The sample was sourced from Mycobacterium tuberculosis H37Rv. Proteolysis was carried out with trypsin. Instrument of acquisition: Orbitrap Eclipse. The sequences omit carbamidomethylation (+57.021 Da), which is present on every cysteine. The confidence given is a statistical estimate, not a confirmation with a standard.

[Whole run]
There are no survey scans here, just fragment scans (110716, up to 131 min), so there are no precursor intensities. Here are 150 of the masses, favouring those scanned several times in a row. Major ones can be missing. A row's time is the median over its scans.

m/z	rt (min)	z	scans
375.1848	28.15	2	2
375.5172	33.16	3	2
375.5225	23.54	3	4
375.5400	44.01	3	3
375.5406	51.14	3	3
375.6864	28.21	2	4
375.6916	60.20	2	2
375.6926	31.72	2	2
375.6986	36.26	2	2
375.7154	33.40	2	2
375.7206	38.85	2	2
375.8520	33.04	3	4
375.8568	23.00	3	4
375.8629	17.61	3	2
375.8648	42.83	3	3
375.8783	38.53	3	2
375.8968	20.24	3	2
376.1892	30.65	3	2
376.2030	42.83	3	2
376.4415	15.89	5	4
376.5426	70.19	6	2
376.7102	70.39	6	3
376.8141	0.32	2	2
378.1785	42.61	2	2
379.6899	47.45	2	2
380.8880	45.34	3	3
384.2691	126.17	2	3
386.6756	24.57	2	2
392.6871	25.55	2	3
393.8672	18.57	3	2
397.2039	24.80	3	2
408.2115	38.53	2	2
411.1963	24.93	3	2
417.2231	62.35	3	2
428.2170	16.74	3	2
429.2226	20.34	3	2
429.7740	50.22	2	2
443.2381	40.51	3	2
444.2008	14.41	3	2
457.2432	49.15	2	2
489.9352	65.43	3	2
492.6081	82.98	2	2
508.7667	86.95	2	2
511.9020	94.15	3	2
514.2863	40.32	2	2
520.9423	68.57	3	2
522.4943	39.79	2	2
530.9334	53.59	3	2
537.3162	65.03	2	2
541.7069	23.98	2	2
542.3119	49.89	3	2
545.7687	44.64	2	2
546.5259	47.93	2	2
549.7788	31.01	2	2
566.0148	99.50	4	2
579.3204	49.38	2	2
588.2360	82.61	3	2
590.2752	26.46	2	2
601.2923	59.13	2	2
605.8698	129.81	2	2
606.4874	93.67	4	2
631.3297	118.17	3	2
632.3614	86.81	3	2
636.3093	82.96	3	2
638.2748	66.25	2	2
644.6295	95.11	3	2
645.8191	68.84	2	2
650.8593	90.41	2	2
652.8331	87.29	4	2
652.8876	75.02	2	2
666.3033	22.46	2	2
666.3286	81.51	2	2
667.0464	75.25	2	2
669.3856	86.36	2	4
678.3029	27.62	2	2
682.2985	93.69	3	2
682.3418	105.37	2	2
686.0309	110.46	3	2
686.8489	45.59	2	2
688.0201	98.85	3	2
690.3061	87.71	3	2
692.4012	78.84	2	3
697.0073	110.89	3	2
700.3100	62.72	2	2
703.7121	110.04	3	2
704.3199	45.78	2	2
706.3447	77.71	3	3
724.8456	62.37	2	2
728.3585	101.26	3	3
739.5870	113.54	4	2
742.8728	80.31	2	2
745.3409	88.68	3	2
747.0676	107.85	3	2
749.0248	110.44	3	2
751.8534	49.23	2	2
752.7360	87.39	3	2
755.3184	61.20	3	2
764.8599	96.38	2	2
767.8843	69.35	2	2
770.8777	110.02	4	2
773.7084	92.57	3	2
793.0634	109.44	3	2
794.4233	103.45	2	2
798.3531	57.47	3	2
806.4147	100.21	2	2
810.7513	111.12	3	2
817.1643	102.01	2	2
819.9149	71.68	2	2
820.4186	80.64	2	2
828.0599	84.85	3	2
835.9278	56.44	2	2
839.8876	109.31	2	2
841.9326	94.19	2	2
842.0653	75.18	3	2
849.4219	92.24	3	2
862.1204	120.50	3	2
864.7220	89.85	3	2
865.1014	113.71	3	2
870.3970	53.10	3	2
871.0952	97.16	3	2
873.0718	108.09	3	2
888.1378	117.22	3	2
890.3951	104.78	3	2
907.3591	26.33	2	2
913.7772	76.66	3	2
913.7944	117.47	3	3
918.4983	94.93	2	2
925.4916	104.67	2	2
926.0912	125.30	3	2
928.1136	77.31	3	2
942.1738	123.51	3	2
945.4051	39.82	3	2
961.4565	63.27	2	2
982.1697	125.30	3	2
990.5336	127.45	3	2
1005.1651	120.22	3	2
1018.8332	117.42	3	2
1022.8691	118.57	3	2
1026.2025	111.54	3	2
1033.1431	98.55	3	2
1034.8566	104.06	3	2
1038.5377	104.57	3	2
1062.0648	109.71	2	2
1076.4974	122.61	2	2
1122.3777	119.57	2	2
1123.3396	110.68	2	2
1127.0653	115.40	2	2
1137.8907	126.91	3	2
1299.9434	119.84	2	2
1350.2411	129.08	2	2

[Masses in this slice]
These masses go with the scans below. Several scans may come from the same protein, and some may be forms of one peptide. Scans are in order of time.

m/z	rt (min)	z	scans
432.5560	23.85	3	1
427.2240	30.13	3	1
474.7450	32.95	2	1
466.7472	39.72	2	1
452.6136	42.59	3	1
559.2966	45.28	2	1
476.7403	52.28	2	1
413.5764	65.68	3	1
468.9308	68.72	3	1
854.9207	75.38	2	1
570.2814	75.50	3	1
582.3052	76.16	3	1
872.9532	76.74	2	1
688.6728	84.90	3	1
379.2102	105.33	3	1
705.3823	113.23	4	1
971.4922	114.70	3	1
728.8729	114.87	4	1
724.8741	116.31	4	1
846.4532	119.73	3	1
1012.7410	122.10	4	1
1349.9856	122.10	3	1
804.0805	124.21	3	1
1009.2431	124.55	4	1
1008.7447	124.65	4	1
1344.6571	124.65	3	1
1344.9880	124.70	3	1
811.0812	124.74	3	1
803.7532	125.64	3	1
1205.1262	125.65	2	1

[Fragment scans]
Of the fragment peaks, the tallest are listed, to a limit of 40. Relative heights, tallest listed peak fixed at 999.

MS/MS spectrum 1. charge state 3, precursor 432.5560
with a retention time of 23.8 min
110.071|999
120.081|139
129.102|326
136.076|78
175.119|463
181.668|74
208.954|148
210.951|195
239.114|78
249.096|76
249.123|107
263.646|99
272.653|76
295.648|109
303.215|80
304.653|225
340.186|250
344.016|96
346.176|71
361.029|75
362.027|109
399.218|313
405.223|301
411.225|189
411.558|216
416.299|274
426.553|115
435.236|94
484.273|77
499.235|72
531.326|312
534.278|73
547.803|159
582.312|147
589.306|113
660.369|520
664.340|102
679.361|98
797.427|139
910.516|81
Potential peptides:
* HTM(ox)LHEDLKR (0.99)
From: Citrate synthase 1 (gltA2, P9WPD5)
Peak assignments:
m/z 110.071: immonium H
m/z 175.119: y1+
m/z 239.114: b2+
m/z 303.215: y2+
m/z 399.218: y6++
m/z 411.225: precursor-CH4SO+++
m/z 411.558: precursor-CH4SO+++ 13C
m/z 416.299: y3+
m/z 426.553: precursor-H2O+++
m/z 435.236: b4-CH4SO+
m/z 499.235: b4+
m/z 531.326: y4+
m/z 660.369: y5+
m/z 797.427: y6+
m/z 910.516: y7+

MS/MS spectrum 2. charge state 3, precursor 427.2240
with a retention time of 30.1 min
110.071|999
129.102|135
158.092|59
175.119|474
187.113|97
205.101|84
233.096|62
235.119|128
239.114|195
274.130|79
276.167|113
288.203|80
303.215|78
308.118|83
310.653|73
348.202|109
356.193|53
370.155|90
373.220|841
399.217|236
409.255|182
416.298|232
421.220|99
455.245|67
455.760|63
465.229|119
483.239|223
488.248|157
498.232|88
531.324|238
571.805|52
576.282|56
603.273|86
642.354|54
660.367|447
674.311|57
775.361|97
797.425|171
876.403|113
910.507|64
Compared with scan 1, the neutral mass is about 16.00 Da lighter. The peaks in common include scan 1's y1+, y2+, y3+, y4+, y5+, y6+, y6++ and y7+. Shifted by that mass: scan 1's b4+ to 483.239.
Potential peptides:
* HTMLHEDLKR (0.99)
From: Citrate synthase 1 (gltA2, P9WPD5)
Peak assignments:
m/z 110.071: immonium H
m/z 158.092: y1-NH3+
m/z 175.119: y1+
m/z 205.101: internal TM-CO
m/z 233.096: internal TM
m/z 239.114: b2+
m/z 303.215: y2+
m/z 310.653: b5++
m/z 370.155: b3+
m/z 399.217: y6++
m/z 416.298: y3+
m/z 421.220: precursor-H2O+++
m/z 455.245: a4+
m/z 455.760: y7++
m/z 465.229: b4-H2O+
m/z 483.239: b4+
m/z 531.324: y4+
m/z 571.805: y9++
m/z 642.354: y5-H2O+
m/z 660.367: y5+
m/z 797.425: y6+
m/z 910.507: y7+
Another precursor seems to contribute: LGPHTTADDPTR (3+, m/z 427.55): y2+ 276.167, y3+ 373.220, y4+ 488.248, y5+ 603.273, y6+ 674.311, y7+ 775.361, y8+ 876.403

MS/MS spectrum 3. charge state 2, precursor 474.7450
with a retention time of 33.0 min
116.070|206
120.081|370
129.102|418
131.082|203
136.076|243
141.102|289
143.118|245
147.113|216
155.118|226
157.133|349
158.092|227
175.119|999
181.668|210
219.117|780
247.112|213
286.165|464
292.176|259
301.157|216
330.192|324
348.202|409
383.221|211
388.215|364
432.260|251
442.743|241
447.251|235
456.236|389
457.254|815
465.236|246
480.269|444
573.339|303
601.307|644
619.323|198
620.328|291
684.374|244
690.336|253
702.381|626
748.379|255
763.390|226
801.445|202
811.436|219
Potential peptides:
* M(ox)VEAGQLGK (0.99)
From: 3-hydroxybutyryl-CoA dehydrogenase (fadB2, P9WNP7)
Peak assignments:
m/z 129.102: y1-H2O+
m/z 147.113: y1+
m/z 219.117: a2+
m/z 247.112: b2+
m/z 442.743: precursor-CH4SO++
m/z 573.339: y6+
m/z 684.374: y7-H2O+
m/z 702.381: y7+
m/z 801.445: y8+

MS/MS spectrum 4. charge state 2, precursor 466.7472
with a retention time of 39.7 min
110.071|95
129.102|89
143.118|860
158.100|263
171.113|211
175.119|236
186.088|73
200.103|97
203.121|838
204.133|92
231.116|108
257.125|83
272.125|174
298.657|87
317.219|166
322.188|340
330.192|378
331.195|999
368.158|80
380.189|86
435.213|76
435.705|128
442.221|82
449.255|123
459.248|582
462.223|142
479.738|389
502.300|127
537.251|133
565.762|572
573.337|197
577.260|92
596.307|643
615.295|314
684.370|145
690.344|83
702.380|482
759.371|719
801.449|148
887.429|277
Against scan 3, the neutral mass is about 16.00 Da lighter. The peaks in common include that scan's y6+, y7+ and y8+. Moved by the same mass: that scan's b2+ to 231.116.
Potential peptides:
* MVEAGQLGK (0.99)
From: 3-hydroxybutyryl-CoA dehydrogenase (fadB2, P9WNP7)
Peak assignments:
m/z 129.102: y1-H2O+
m/z 203.121: a2+
m/z 204.133: y2+
m/z 231.116: b2+
m/z 257.125: internal AGQ
m/z 317.219: y3+
m/z 502.300: y5+
m/z 573.337: y6+
m/z 684.370: y7-H2O+
m/z 702.380: y7+
m/z 801.449: y8+

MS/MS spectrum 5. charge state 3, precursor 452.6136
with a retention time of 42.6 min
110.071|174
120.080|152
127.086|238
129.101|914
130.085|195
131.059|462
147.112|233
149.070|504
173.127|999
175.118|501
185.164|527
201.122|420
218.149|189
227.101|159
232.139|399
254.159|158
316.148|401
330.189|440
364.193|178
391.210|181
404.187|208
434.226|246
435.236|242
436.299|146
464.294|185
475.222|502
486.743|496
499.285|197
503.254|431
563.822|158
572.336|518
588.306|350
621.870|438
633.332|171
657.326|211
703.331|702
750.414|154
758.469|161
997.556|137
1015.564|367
Potential peptides:
* IVKEQADKILAK (0.99)
From: Citrate synthase 1 (gltA2, P9WPD5)
Peak assignments:
m/z 129.101: y1-H2O+
m/z 130.085: y1-NH3+
m/z 147.112: y1+
m/z 185.164: a2+
m/z 201.122: y2-NH3+
m/z 218.149: y2+
m/z 499.285: y9-H2O++
m/z 563.822: y10-NH3++
m/z 572.336: y10++
m/z 621.870: y11++
m/z 758.469: y7+
m/z 997.556: y9-H2O+
m/z 1015.564: y9+

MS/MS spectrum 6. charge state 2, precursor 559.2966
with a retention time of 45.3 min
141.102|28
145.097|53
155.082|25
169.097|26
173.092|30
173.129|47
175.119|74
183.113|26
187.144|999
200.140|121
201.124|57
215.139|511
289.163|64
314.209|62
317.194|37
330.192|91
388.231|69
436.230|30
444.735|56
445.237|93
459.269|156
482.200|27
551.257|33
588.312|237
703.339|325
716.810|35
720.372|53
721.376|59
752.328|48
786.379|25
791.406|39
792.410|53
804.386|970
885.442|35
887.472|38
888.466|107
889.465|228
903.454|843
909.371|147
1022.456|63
Potential peptides:
* TLVTDEAAAAR (0.99)
From: 3-hydroxybutyryl-CoA dehydrogenase (fadB2, P9WNP7)
Peak assignments:
m/z 173.129: internal VT-CO
m/z 175.119: y1+
m/z 183.113: internal VT-H2O
m/z 187.144: a2+
m/z 201.124: internal VT
m/z 215.139: b2+
m/z 314.209: b3+
m/z 317.194: y3+
m/z 388.231: y4+
m/z 459.269: y5+
m/z 588.312: y6+
m/z 703.339: y7+
m/z 786.379: y8-H2O+
m/z 804.386: y8+
m/z 885.442: y9-H2O+
m/z 903.454: y9+

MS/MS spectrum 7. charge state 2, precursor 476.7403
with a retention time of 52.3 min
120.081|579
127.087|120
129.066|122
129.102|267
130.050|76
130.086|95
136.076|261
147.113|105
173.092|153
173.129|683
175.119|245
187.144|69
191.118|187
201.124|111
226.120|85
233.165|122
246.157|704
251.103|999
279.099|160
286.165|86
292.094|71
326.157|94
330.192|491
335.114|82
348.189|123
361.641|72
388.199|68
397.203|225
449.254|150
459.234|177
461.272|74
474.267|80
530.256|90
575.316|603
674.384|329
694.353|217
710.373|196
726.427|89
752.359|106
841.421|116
Potential peptides:
* DYVTIDAR (0.99)
From: Citrate synthase 1 (gltA2, P9WPD5)
Peak assignments:
m/z 136.076: immonium Y
m/z 175.119: y1+
m/z 246.157: y2+
m/z 251.103: a2+
m/z 279.099: b2+
m/z 474.267: y4+
m/z 575.316: y5+
m/z 674.384: y6+

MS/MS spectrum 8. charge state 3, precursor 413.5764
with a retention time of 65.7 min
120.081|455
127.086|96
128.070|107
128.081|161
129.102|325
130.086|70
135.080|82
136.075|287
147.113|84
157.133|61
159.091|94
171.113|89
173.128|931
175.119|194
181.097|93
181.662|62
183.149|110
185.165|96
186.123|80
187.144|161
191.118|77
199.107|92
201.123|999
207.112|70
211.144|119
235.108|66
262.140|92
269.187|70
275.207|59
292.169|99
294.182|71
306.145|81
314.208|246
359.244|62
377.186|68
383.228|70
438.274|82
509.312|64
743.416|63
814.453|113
Potential peptides:
* LPTIAAYAYKK (0.99)
From: Citrate synthase 1 (gltA2, P9WPD5)
Peak assignments:
m/z 129.102: y1-H2O+
m/z 130.086: y1-NH3+
m/z 136.075: immonium Y
m/z 147.113: y1+
m/z 183.149: a2+
m/z 211.144: b2+
m/z 275.207: y2+
m/z 294.182: b3-H2O+
m/z 438.274: y3+
m/z 509.312: y4+
m/z 743.416: y6+
m/z 814.453: y7+

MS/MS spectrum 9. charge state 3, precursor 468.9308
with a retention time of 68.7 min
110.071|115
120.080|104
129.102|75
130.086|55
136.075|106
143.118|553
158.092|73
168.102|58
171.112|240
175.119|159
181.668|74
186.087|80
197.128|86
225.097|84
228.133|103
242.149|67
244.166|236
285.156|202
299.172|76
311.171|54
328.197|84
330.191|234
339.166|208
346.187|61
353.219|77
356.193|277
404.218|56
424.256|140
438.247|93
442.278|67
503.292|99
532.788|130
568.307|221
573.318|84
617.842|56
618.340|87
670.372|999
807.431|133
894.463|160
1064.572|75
Potential peptides:
* AVVAGLSHPMGPLR (0.99)
From: 3-hydroxybutyryl-CoA dehydrogenase (fadB2, P9WNP7)
Peak assignments:
m/z 110.071: immonium H
m/z 143.118: a2+
m/z 158.092: y1-NH3+
m/z 171.112: b2+
m/z 175.119: y1+
m/z 225.097: internal SH
m/z 228.133: internal VAG
m/z 242.149: internal AGL
m/z 404.218: y7++
m/z 442.278: y4+
m/z 532.788: y10++
m/z 568.307: y11++
m/z 573.318: y5+
m/z 617.842: y12++
m/z 670.372: y6+
m/z 807.431: y7+
m/z 894.463: y8+
m/z 1064.572: y10+

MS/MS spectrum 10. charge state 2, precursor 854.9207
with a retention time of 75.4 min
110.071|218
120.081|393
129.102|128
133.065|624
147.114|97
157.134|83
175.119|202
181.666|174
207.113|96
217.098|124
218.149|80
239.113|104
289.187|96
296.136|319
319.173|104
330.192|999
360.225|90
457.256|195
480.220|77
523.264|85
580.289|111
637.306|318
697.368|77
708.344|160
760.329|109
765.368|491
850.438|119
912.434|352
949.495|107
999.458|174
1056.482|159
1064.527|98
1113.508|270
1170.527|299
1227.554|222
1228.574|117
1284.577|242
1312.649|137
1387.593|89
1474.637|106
Potential peptides:
* TGHTTFDVGFANTAAAK (0.99)
From: Citrate synthase 1 (gltA2, P9WPD5)
Peak assignments:
m/z 110.071: immonium H
m/z 120.081: immonium F
m/z 129.102: y1-H2O+
m/z 147.114: y1+
m/z 218.149: y2+
m/z 289.187: y3+
m/z 296.136: b3+
m/z 360.225: y4+
m/z 480.220: b5-H2O+
m/z 760.329: b7+
m/z 850.438: y9+
m/z 949.495: y10+
m/z 1064.527: y11+
m/z 1312.649: y13+
m/z 1474.637: b15-NH3+

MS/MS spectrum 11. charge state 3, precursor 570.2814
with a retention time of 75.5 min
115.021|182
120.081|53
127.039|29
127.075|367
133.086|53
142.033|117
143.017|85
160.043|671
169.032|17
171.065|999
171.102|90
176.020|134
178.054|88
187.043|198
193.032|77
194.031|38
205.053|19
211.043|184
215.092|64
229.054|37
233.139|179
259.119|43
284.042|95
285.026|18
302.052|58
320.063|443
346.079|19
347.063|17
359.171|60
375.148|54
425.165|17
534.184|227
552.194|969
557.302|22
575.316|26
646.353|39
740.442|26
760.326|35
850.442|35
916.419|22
Potential peptides:
* TGHTTFDVGFANTAAAK (0.90)
From: Citrate synthase 1 (gltA2, P9WPD5)
Peak assignments:
m/z 120.081: immonium F
m/z 557.302: y6-H2O+
m/z 575.316: y6+
m/z 646.353: y7+
m/z 760.326: b7+
m/z 850.442: y9+
m/z 916.419: b9+

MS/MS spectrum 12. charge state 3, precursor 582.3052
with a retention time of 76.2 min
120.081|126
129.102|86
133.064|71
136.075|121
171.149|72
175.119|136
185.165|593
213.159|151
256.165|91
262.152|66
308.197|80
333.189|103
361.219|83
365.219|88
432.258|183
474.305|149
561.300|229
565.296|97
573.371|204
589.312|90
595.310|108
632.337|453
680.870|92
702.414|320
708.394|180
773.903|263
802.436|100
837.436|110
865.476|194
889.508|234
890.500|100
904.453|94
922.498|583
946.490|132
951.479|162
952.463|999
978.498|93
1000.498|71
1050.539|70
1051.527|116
Potential peptides:
* VGVVGAGQMGSGIAEVSAR (0.99)
From: 3-hydroxybutyryl-CoA dehydrogenase (fadB2, P9WNP7)
Peak assignments:
m/z 129.102: a2+
m/z 175.119: y1+
m/z 256.165: b3+
m/z 333.189: y3+
m/z 432.258: y4+
m/z 561.300: y5+
m/z 632.337: y6+
m/z 802.436: y8+
m/z 946.490: y10+
m/z 1000.498: b12+
Another precursor seems to contribute: AGLGYEVIVSR (2+, m/z 582.32): y2+ 262.152, y3+ 361.219, y4+ 474.305, y5+ 573.371, y6+ 702.414, y7+ 865.476, y8+ 922.498

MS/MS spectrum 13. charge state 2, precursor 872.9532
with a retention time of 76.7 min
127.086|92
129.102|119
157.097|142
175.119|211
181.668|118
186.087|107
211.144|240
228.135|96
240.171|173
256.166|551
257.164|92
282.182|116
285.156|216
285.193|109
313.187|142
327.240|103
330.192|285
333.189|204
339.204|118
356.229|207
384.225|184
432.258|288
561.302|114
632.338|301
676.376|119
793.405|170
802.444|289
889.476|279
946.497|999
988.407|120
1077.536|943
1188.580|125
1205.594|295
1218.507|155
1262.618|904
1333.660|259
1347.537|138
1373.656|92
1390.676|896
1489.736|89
Same neutral mass as scan 12, in a different charge state. The peaks in common include scan 12's b3+, y1+, y3+, y4+, y5+, y6+, y8+ and y10+.
Potential peptides:
* VGVVGAGQMGSGIAEVSAR (0.99)
From: 3-hydroxybutyryl-CoA dehydrogenase (fadB2, P9WNP7)
Peak assignments:
m/z 129.102: a2+
m/z 157.097: b2+
m/z 175.119: y1+
m/z 186.087: internal GQ
m/z 228.135: internal VGA
m/z 256.166: b3+
m/z 285.156: internal VGAG
m/z 313.187: internal GVVG
m/z 333.189: y3+
m/z 432.258: y4+
m/z 561.302: y5+
m/z 632.338: y6+
m/z 802.444: y8+
m/z 889.476: y9+
m/z 946.497: y10+
m/z 1077.536: y11+
m/z 1188.580: y12-NH3+
m/z 1205.594: y12+
m/z 1262.618: y13+
m/z 1333.660: y14+
m/z 1373.656: y15-NH3+
m/z 1390.676: y15+
m/z 1489.736: y16+

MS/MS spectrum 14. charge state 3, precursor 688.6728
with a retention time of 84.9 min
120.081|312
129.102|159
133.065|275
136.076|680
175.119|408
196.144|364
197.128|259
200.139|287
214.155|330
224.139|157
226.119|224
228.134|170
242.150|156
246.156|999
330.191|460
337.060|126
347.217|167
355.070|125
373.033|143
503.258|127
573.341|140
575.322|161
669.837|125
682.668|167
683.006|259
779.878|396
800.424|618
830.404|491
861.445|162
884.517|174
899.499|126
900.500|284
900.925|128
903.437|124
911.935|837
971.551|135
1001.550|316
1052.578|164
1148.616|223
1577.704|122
Potential peptides:
* QIYTGYTERDYVTIDAR (0.90)
From: Citrate synthase 1 (gltA2, P9WPD5)
Peak assignments:
m/z 136.076: immonium Y
m/z 175.119: y1+
m/z 214.155: a2+
m/z 224.139: b2-H2O+
m/z 242.150: b2+
m/z 246.156: y2+
m/z 669.837: y11++
m/z 682.668: precursor-H2O+++
m/z 683.006: precursor-H2O+++ 13C
m/z 779.878: y13++
m/z 830.404: y14++
m/z 900.925: b15-H2O++
m/z 911.935: y15++

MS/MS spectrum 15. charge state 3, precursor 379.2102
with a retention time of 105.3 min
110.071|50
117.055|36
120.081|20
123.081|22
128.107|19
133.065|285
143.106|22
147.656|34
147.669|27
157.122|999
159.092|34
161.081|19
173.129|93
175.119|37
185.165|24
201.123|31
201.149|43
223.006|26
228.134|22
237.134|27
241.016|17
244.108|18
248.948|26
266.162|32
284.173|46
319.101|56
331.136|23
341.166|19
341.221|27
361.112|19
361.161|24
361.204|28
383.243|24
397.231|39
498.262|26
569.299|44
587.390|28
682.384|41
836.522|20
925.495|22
Potential peptides:
* LPGWIAHWR (0.90)
From: Citrate synthase 1 (gltA2, P9WPD5)
Peak assignments:
m/z 110.071: immonium H
m/z 159.092: immonium W
m/z 175.119: y1+
m/z 361.204: y2+
m/z 498.262: y3+
m/z 569.299: y4+
m/z 682.384: y5+
m/z 925.495: y7+

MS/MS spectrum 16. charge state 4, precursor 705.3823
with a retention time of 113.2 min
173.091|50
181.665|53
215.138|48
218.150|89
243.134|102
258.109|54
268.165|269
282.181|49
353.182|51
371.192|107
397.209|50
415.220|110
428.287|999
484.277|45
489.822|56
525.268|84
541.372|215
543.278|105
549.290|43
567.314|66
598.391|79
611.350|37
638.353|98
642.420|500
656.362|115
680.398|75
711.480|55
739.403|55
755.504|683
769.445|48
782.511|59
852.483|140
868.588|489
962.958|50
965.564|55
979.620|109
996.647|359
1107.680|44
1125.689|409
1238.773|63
Potential peptides:
* YPGGEIDLQIVHATEGADGIALGPLLAK (0.60)
From: Citrate synthase 1 (gltA2, P9WPD5), if the peptide is right
Peak assignments:
m/z 218.150: y2+
m/z 541.372: y5+
m/z 598.391: y6+
m/z 711.480: y7+
m/z 782.511: y8+
Another precursor seems to contribute: ATIEQLLTIPLAK (2+, m/z 705.93): b2+ 173.091, b4+ 415.220, y4+ 428.287, b5+ 543.278, y6+ 642.420, b6+ 656.362, y7+ 755.504, b7+ 769.445, y8+ 868.588, y9+ 996.647, y10+ 1125.689, y11+ 1238.773

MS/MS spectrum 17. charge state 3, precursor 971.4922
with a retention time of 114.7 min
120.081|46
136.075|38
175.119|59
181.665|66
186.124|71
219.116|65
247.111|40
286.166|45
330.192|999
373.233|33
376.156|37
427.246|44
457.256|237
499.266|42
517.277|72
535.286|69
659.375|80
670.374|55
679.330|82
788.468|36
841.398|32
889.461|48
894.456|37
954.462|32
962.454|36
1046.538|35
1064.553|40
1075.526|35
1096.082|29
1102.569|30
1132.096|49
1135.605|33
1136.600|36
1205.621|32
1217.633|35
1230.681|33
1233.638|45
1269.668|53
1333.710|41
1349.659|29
Relative to scan 9, this peptide measures about 1507.68 Da heavier. The peaks in common include that scan's y1+, y6+, y8+ and y10+.
Potential peptides:
* M(ox)VEAGFATVEDVDKAVVAGLSHPMGPLR (0.90)
From: 3-hydroxybutyryl-CoA dehydrogenase (fadB2, P9WNP7)
Peak assignments:
m/z 120.081: immonium F
m/z 175.119: y1+
m/z 219.116: a2+
m/z 247.111: b2+
m/z 376.156: b3+
m/z 670.374: y6+
m/z 889.461: y26+++
m/z 894.456: y8+
m/z 1046.538: y10-H2O+
m/z 1064.553: y10+
m/z 1096.082: y21++
m/z 1135.605: y11+
m/z 1136.600: y11+ 13C
m/z 1217.633: y12-NH3+
m/z 1233.638: y24++
m/z 1333.710: y26++

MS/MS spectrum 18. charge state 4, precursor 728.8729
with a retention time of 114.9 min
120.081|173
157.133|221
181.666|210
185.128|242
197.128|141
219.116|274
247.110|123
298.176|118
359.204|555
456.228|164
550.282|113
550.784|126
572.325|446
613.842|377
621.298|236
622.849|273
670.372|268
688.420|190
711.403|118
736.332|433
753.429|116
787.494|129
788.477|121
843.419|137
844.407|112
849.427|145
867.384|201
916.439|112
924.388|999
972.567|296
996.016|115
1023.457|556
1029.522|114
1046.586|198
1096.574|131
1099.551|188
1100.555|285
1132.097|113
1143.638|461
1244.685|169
Potential peptides:
* M(ox)VEAGFATVEDVDKAVVAGLSHPMGPLR (0.60)
From: 3-hydroxybutyryl-CoA dehydrogenase (fadB2, P9WNP7), if the peptide is right
Peak assignments:
m/z 120.081: immonium F
m/z 219.116: a2+
m/z 247.110: b2+
m/z 670.372: y6+
m/z 843.419: b25+++
m/z 916.439: b18-NH3++
m/z 996.016: y19++
Another precursor seems to contribute: ALLPIMNPGGSIVGMDFDPSR (3+, m/z 729.70): b2+ 185.128, y3+ 359.204, y5+ 621.298, b7+ 753.429, y8+ 924.388, y9+ 1023.457

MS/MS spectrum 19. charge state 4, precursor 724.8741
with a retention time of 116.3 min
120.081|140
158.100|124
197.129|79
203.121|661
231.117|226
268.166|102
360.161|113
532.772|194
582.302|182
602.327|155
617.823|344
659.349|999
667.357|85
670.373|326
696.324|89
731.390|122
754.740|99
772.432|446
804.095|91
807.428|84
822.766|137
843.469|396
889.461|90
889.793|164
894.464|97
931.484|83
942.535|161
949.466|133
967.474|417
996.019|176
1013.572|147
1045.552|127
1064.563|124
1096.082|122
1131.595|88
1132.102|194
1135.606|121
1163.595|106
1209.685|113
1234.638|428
Relative to scan 17, the neutral mass is about 15.99 Da lighter. Recurring here: that scan's y6+, y8+, y10+, y11+, y21++ and y26+++. Moved by the same mass: that scan's b2+ to 231.117, b3+ to 360.161.
Potential peptides:
* MVEAGFATVEDVDKAVVAGLSHPMGPLR (0.90)
From: 3-hydroxybutyryl-CoA dehydrogenase (fadB2, P9WNP7)
Peak assignments:
m/z 120.081: immonium F
m/z 203.121: a2+
m/z 231.117: b2+
m/z 268.166: internal GPL
m/z 360.161: b3+
m/z 670.373: y6+
m/z 754.740: y22+++
m/z 807.428: y7+
m/z 822.766: y24+++
m/z 889.461: y26+++
m/z 889.793: y26+++ 13C
m/z 894.464: y8+
m/z 996.019: y19++
m/z 1045.552: y20++
m/z 1064.563: y10+
m/z 1096.082: y21++
m/z 1131.595: y22++
m/z 1132.102: y22++ 13C
m/z 1135.606: y11+

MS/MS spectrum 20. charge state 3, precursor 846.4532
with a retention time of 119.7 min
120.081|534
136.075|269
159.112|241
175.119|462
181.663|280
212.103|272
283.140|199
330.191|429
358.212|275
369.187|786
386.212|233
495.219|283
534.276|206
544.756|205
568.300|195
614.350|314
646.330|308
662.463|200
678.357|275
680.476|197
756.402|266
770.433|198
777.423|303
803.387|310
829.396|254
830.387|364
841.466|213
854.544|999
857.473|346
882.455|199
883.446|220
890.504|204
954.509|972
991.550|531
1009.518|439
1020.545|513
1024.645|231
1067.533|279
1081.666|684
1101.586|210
Potential peptides:
* KSVGQPFLYPDNSLTLVENFLR (0.90)
From: Citrate synthase 1 (gltA2, P9WPD5)
Peak assignments:
m/z 120.081: immonium F
m/z 136.075: immonium Y
m/z 175.119: y1+
m/z 283.140: internal GQP
m/z 358.212: internal PFL
m/z 678.357: y5+
m/z 777.423: y6+
m/z 857.473: b8+
m/z 890.504: y7+
m/z 991.550: y8+
m/z 1020.545: b9+

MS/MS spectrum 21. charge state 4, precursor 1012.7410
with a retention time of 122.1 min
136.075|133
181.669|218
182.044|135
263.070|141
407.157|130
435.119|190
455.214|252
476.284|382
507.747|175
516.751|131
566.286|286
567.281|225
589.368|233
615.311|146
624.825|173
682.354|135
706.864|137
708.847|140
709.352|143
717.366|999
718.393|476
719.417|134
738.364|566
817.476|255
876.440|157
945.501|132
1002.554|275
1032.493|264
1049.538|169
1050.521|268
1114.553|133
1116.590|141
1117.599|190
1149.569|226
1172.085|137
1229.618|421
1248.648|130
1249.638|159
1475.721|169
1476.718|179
Potential peptides:
* NAHPM(ox)PVLSSVVNALSAYYQDALDPM(ox)DNGQVELSTIR (0.90)
From: Citrate synthase 1 (gltA2, P9WPD5)
Peak assignments:
m/z 136.075: immonium Y
m/z 263.070: internal M(ox)D
m/z 407.157: internal YQD
m/z 476.284: y4+
m/z 516.751: b10-H2O++
m/z 566.286: b11-H2O++
m/z 589.368: y5+
m/z 624.825: b12++
m/z 708.847: b14-NH3++
m/z 709.352: b14-NH3++ 13C
m/z 717.366: b14++
m/z 738.364: y13++
m/z 817.476: y7+
m/z 876.440: b8+
m/z 1002.554: y9+
m/z 1032.493: b10-H2O+
m/z 1050.521: b10+
m/z 1116.590: y10+
m/z 1117.599: y10+ 13C
m/z 1149.569: b11+
m/z 1229.618: b23++
m/z 1248.648: b12+
m/z 1475.721: y13+
m/z 1476.718: y13+ 13C

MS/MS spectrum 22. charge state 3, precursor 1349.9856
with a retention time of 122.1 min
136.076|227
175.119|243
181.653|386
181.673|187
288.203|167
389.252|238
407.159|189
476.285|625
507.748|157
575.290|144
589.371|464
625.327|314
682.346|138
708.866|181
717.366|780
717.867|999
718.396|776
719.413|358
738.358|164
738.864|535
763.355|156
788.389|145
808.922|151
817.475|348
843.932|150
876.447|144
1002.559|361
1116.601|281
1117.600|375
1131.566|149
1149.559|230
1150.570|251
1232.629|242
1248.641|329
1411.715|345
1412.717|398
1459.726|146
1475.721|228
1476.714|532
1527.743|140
The same neutral mass as scan 21, at another charge and at about the same time. The peaks in common include scan 21's b14++, y4+, y5+, y7+, y9+, y10+, y13+ and y13++.
Potential peptides:
* NAHPM(ox)PVLSSVVNALSAYYQDALDPM(ox)DNGQVELSTIR (0.90)
From: Citrate synthase 1 (gltA2, P9WPD5)
Peak assignments:
m/z 136.076: immonium Y
m/z 175.119: y1+
m/z 288.203: y2+
m/z 389.252: y3+
m/z 407.159: internal YQD
m/z 476.285: y4+
m/z 575.290: b11++
m/z 589.371: y5+
m/z 717.366: b14++
m/z 717.867: b14++ 13C
m/z 738.358: y13++
m/z 763.355: b7+
m/z 817.475: y7+
m/z 843.932: b17-H2O++
m/z 876.447: b8+
m/z 1002.559: y9+
m/z 1116.601: y10+
m/z 1117.600: y10+ 13C
m/z 1131.566: b11-H2O+
m/z 1149.559: b11+
m/z 1150.570: b11+ 13C
m/z 1248.641: b12+
m/z 1411.715: y13-CH4SO+
m/z 1412.717: y13-CH4SO+ 13C
m/z 1475.721: y13+

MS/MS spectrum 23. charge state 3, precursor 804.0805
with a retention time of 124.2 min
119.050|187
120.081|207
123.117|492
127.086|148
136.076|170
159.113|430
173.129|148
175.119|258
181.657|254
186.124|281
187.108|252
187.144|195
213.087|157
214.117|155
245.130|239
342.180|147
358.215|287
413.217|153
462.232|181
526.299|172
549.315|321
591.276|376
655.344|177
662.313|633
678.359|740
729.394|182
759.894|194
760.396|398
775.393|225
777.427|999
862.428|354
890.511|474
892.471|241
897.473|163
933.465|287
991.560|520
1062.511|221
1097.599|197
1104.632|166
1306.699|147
Relative to scan 20, this peptide measures about 127.12 Da lighter. Shared peaks include that scan's y1+, y5+, y6+, y7+ and y8+.
Potential peptides:
* SVGQPFLYPDN(deam)SLTLVENFLR (0.95)
From: Citrate synthase 1 (gltA2, P9WPD5)
Peak assignments:
m/z 120.081: immonium F
m/z 136.076: immonium Y
m/z 159.113: a2+
m/z 175.119: y1+
m/z 187.108: b2+
m/z 213.087: internal PD
m/z 245.130: internal PF
m/z 358.215: internal PFL
m/z 549.315: y4+
m/z 678.359: y5+
m/z 729.394: b7+
m/z 759.894: y13++
m/z 760.396: y6-NH3+
m/z 777.427: y6+
m/z 890.511: y7+
m/z 991.560: y8+
m/z 1306.699: y11+

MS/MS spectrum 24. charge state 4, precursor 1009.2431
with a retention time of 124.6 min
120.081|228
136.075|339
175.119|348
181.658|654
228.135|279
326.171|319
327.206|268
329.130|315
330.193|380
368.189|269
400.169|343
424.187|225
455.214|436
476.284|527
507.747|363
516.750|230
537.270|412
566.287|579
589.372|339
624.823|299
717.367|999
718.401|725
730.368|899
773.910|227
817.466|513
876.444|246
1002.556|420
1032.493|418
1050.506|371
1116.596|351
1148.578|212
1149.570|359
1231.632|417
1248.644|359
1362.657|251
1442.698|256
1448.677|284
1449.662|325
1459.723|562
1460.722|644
Potential peptides:
* NAHPM(ox)PVLSSVVNALSAYYQDALDPMDNGQVELSTIR selected as M+2 (0.85)
From: Citrate synthase 1 (gltA2, P9WPD5)
Peak assignments:
m/z 136.075: immonium Y
m/z 175.119: y1+
m/z 228.135: internal QV
m/z 326.171: internal LDP
m/z 476.284: y4+
m/z 516.750: b10-H2O++
m/z 566.287: b11-H2O++
m/z 589.372: y5+
m/z 624.823: b12++
m/z 717.367: b14++
m/z 718.401: y6+
m/z 730.368: y13++
m/z 773.910: b15++
m/z 817.466: y7+
m/z 876.444: b8+
m/z 1002.556: y9+
m/z 1032.493: b10-H2O+
m/z 1050.506: b10+
m/z 1116.596: y10+
m/z 1149.570: b11+
m/z 1231.632: y11+
m/z 1248.644: b12+
m/z 1362.657: b13+
m/z 1442.698: y13-NH3+
m/z 1449.662: b27-H2O++
m/z 1459.723: y13+
m/z 1460.722: y13+ 13C

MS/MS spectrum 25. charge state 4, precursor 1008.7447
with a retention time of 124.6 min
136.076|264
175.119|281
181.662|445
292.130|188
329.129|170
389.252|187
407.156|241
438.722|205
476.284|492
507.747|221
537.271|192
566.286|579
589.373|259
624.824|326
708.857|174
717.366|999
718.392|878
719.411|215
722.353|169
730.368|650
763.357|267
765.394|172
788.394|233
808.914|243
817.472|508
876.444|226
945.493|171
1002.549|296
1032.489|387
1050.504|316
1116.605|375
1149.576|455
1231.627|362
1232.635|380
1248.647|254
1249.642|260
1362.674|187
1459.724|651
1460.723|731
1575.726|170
Compared with scan 21, this peptide measures about 15.99 Da lighter. Shared peaks include scan 21's b12+, b12++, b14++, y4+, y5+, y7+, y9+ and y10+. Moved by the same mass, divided by the ion's charge: that scan's y13+ to 1459.724, y13++ to 730.368.
Potential peptides:
* NAHPM(ox)PVLSSVVNALSAYYQDALDPMDNGQVELSTIR (0.90)
From: Citrate synthase 1 (gltA2, P9WPD5)
Peak assignments:
m/z 136.076: immonium Y
m/z 175.119: y1+
m/z 292.130: internal YQ
m/z 389.252: y3+
m/z 407.156: internal YQD
m/z 438.722: b8++
m/z 476.284: y4+
m/z 566.286: b11-H2O++
m/z 589.373: y5+
m/z 624.824: b12++
m/z 708.857: b14-NH3++
m/z 717.366: b14++
m/z 730.368: y13++
m/z 763.357: b7+
m/z 765.394: b15-NH3++
m/z 808.914: b16-NH3++
m/z 817.472: y7+
m/z 876.444: b8+
m/z 1002.549: y9+
m/z 1032.489: b10-H2O+
m/z 1050.504: b10+
m/z 1116.605: y10+
m/z 1149.576: b11+
m/z 1231.627: y11+
m/z 1232.635: y11+ 13C
m/z 1248.647: b12+
m/z 1249.642: b12+ 13C
m/z 1362.674: b13+
m/z 1459.724: y13+
m/z 1460.723: y13+ 13C

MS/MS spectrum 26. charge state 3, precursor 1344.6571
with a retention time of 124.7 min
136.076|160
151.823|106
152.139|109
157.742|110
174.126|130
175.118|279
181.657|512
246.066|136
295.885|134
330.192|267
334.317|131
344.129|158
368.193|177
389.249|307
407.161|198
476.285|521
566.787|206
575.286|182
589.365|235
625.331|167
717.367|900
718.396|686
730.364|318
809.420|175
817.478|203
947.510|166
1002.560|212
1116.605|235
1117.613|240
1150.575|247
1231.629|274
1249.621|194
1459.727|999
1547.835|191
Same neutral mass as scan 25, at another charge and at about the same time. Shared peaks include scan 25's y4+, y5+, y7+, y9+, y10+, y11+, y13+ and y13++.
Potential peptides:
* NAHPM(ox)PVLSSVVNALSAYYQDALDPMDNGQVELSTIR (0.90)
From: Citrate synthase 1 (gltA2, P9WPD5)
Peak assignments:
m/z 136.076: immonium Y
m/z 175.118: y1+
m/z 344.129: internal DPM
m/z 389.249: y3+
m/z 476.285: y4+
m/z 566.787: b11-NH3++
m/z 575.286: b11++
m/z 589.365: y5+
m/z 717.367: b14++
m/z 718.396: y6+
m/z 730.364: y13++
m/z 817.478: y7+
m/z 1002.560: y9+
m/z 1116.605: y10+
m/z 1117.613: y10+ 13C
m/z 1231.629: y11+
m/z 1459.727: y13+

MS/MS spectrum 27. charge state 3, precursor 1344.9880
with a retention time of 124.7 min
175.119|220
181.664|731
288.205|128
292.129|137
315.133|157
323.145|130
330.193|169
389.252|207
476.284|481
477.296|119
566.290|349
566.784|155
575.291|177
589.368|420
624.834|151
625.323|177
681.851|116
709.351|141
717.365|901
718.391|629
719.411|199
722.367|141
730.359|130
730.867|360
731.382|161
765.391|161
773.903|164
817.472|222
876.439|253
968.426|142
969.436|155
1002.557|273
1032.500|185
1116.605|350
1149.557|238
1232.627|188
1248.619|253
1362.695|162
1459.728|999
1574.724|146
Potential peptides:
* NAHPM(ox)PVLSSVVNALSAYYQDALDPMDNGQVELSTIR selected as M+1 (0.90)
From: Citrate synthase 1 (gltA2, P9WPD5)
Peak assignments:
m/z 175.119: y1+
m/z 288.205: y2+
m/z 292.129: internal YQ
m/z 315.133: internal QDA
m/z 323.145: b3+
m/z 389.252: y3+
m/z 476.284: y4+
m/z 566.290: b11-H2O++
m/z 566.784: b11-NH3++
m/z 575.291: b11++
m/z 589.368: y5+
m/z 624.834: b12++
m/z 681.851: b13++
m/z 717.365: b14++
m/z 730.359: y13++
m/z 730.867: y13++ 13C
m/z 765.391: b15-NH3++
m/z 773.903: b15++
m/z 817.472: y7+
m/z 876.439: b8+
m/z 1002.557: y9+
m/z 1032.500: b10-H2O+
m/z 1116.605: y10+
m/z 1149.557: b11+
m/z 1248.619: b12+
m/z 1362.695: b13+
m/z 1459.728: y13+
m/z 1574.724: y14+

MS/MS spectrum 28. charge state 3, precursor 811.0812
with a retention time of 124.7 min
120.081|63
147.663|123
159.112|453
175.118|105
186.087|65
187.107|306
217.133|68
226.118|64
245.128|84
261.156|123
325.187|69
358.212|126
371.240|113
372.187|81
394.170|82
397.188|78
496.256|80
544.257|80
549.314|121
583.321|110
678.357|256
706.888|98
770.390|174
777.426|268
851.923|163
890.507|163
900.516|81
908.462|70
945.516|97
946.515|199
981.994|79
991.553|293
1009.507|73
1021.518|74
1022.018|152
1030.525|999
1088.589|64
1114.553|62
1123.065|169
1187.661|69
Relative to scan 23, this peptide measures about 21.00 Da heavier. Shared peaks include scan 23's b2+, y1+, y4+, y5+, y6+, y7+ and y8+. Moved by the same mass, divided by the ion's charge: scan 23's y13++ to 770.390.
Potential peptides:
* SVGQPFLYPDNSLTLVENFLR and a sodium ion in place of a proton (+21.982 Da), position not fixed by the fragments (0.90)
From: Citrate synthase 1 (gltA2, P9WPD5)
Peak assignments:
m/z 120.081: immonium F
m/z 159.112: a2+
m/z 175.118: y1+
m/z 186.087: internal GQ
m/z 187.107: b2+
m/z 217.133: internal PF-CO
m/z 226.118: b3-H2O+
m/z 245.128: internal PF
m/z 358.212: internal PFL
m/z 372.187: b4+
m/z 549.314: y4+
m/z 678.357: y5+
m/z 770.390: y13++
m/z 777.426: y6+
m/z 851.923: y14++
m/z 890.507: y7+
m/z 908.462: y15++
m/z 981.994: y16++
m/z 991.553: y8+
m/z 1021.518: y17-H2O++
m/z 1022.018: y17-NH3++
m/z 1030.525: y17++
m/z 1114.553: y19-NH3++
m/z 1123.065: y19++

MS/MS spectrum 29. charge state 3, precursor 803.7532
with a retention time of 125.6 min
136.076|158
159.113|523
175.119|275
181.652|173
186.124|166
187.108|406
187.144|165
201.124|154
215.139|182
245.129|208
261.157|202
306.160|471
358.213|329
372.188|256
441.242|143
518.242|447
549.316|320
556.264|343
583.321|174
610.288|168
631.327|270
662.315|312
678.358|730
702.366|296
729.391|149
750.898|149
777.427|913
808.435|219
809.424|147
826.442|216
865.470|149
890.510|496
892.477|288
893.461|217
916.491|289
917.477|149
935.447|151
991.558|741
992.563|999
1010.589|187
Against scan 23, the neutral mass is about 0.98 Da lighter. The peaks in common include that scan's b2+, b7+, y1+, y4+, y5+, y6+, y7+ and y8+.
Potential peptides:
* SVGQPFLYPDNSLTLVENFLR (0.90)
From: Citrate synthase 1 (gltA2, P9WPD5)
Peak assignments:
m/z 136.076: immonium Y
m/z 159.113: a2+
m/z 175.119: y1+
m/z 187.108: b2+
m/z 187.144: internal LT-CO
m/z 201.124: internal SL
m/z 215.139: internal LT
m/z 245.129: internal PF
m/z 358.213: internal PFL
m/z 372.188: b4+
m/z 549.316: y4+
m/z 678.358: y5+
m/z 702.366: y12-NH3++
m/z 729.391: b7+
m/z 777.427: y6+
m/z 890.510: y7+
m/z 991.558: y8+

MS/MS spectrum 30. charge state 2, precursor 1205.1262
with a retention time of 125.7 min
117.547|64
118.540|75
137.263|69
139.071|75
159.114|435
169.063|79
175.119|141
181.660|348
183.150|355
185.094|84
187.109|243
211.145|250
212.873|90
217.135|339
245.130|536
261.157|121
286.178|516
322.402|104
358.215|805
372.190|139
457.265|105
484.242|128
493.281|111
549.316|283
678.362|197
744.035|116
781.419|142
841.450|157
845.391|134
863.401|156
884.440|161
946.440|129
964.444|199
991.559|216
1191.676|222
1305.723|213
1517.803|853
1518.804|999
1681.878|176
Same neutral mass as scan 29, at another charge and at about the same time. Shared peaks include scan 29's b2+, b4+, y1+, y4+, y5+ and y8+.
Potential peptides:
* SVGQPFLYPDNSLTLVENFLR (0.90)
From: Citrate synthase 1 (gltA2, P9WPD5)
Peak assignments:
m/z 159.114: a2+
m/z 175.119: y1+
m/z 187.109: b2+
m/z 358.215: internal PFL
m/z 372.190: b4+
m/z 549.316: y4+
m/z 678.362: y5+
m/z 991.559: y8+
m/z 1191.676: y10+
m/z 1305.723: y11+
m/z 1517.803: y13+
m/z 1518.804: y13+ 13C

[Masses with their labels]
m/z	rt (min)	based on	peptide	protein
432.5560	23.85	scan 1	HTM(ox)LHEDLKR	gltA2
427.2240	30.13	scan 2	HTMLHEDLKR	gltA2
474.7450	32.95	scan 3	M(ox)VEAGQLGK	fadB2
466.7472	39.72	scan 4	MVEAGQLGK	fadB2
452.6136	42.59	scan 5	IVKEQADKILAK	gltA2
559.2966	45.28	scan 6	TLVTDEAAAAR	fadB2
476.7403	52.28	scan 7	DYVTIDAR	gltA2
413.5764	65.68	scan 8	LPTIAAYAYKK	gltA2
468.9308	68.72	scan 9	AVVAGLSHPMGPLR	fadB2
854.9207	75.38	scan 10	TGHTTFDVGFANTAAAK	gltA2
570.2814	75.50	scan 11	TGHTTFDVGFANTAAAK	gltA2
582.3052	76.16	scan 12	VGVVGAGQMGSGIAEVSAR	fadB2
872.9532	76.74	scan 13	VGVVGAGQMGSGIAEVSAR	fadB2
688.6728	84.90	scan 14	QIYTGYTERDYVTIDAR	gltA2
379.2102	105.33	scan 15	LPGWIAHWR	gltA2
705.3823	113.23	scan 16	YPGGEIDLQIVHATEGADGIALGPLLAK (uncertain)	gltA2, if the peptide is right
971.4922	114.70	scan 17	M(ox)VEAGFATVEDVDKAVVAGLSHPMGPLR	fadB2
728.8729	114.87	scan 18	M(ox)VEAGFATVEDVDKAVVAGLSHPMGPLR (uncertain)	fadB2, if the peptide is right
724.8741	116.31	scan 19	MVEAGFATVEDVDKAVVAGLSHPMGPLR	fadB2
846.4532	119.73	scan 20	KSVGQPFLYPDNSLTLVENFLR	gltA2
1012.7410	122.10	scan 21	NAHPM(ox)PVLSSVVNALSAYYQDALDPM(ox)DNGQVELSTIR	gltA2
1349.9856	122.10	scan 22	NAHPM(ox)PVLSSVVNALSAYYQDALDPM(ox)DNGQVELSTIR	gltA2
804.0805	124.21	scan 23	SVGQPFLYPDN(deam)SLTLVENFLR	gltA2
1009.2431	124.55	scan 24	NAHPM(ox)PVLSSVVNALSAYYQDALDPMDNGQVELSTIR selected as M+2	gltA2
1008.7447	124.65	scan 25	NAHPM(ox)PVLSSVVNALSAYYQDALDPMDNGQVELSTIR	gltA2
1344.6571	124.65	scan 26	NAHPM(ox)PVLSSVVNALSAYYQDALDPMDNGQVELSTIR	gltA2
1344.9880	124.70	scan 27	NAHPM(ox)PVLSSVVNALSAYYQDALDPMDNGQVELSTIR selected as M+1	gltA2
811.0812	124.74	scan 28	SVGQPFLYPDNSLTLVENFLR with a sodium ion in place of a proton (+21.982 Da); the site is not settled	gltA2
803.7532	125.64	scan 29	SVGQPFLYPDNSLTLVENFLR	gltA2
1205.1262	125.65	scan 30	SVGQPFLYPDNSLTLVENFLR	gltA2

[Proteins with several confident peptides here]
- Scans 1, 2, 5, 7, 8, 10, 11, 14, 15, 20, 21, 22, 23, 24, 25, 26, 27, 28, 29 and 30: 10 peptides of Citrate synthase 1 (gltA2, P9WPD5). These scans cover residues 40-56, 113-122, 130-166, 171-202, 321-332, 392-400 and 415-431 of its 431 residues. Scan 16 may belong here too.
- Scans 3, 4, 6, 9, 12, 13, 17 and 19: 5 peptides of 3-hydroxybutyryl-CoA dehydrogenase (fadB2, P9WNP7). These scans cover residues 8-26, 159-169, 207-234 and 269-277 of its 286 residues. Scan 18 may belong here too.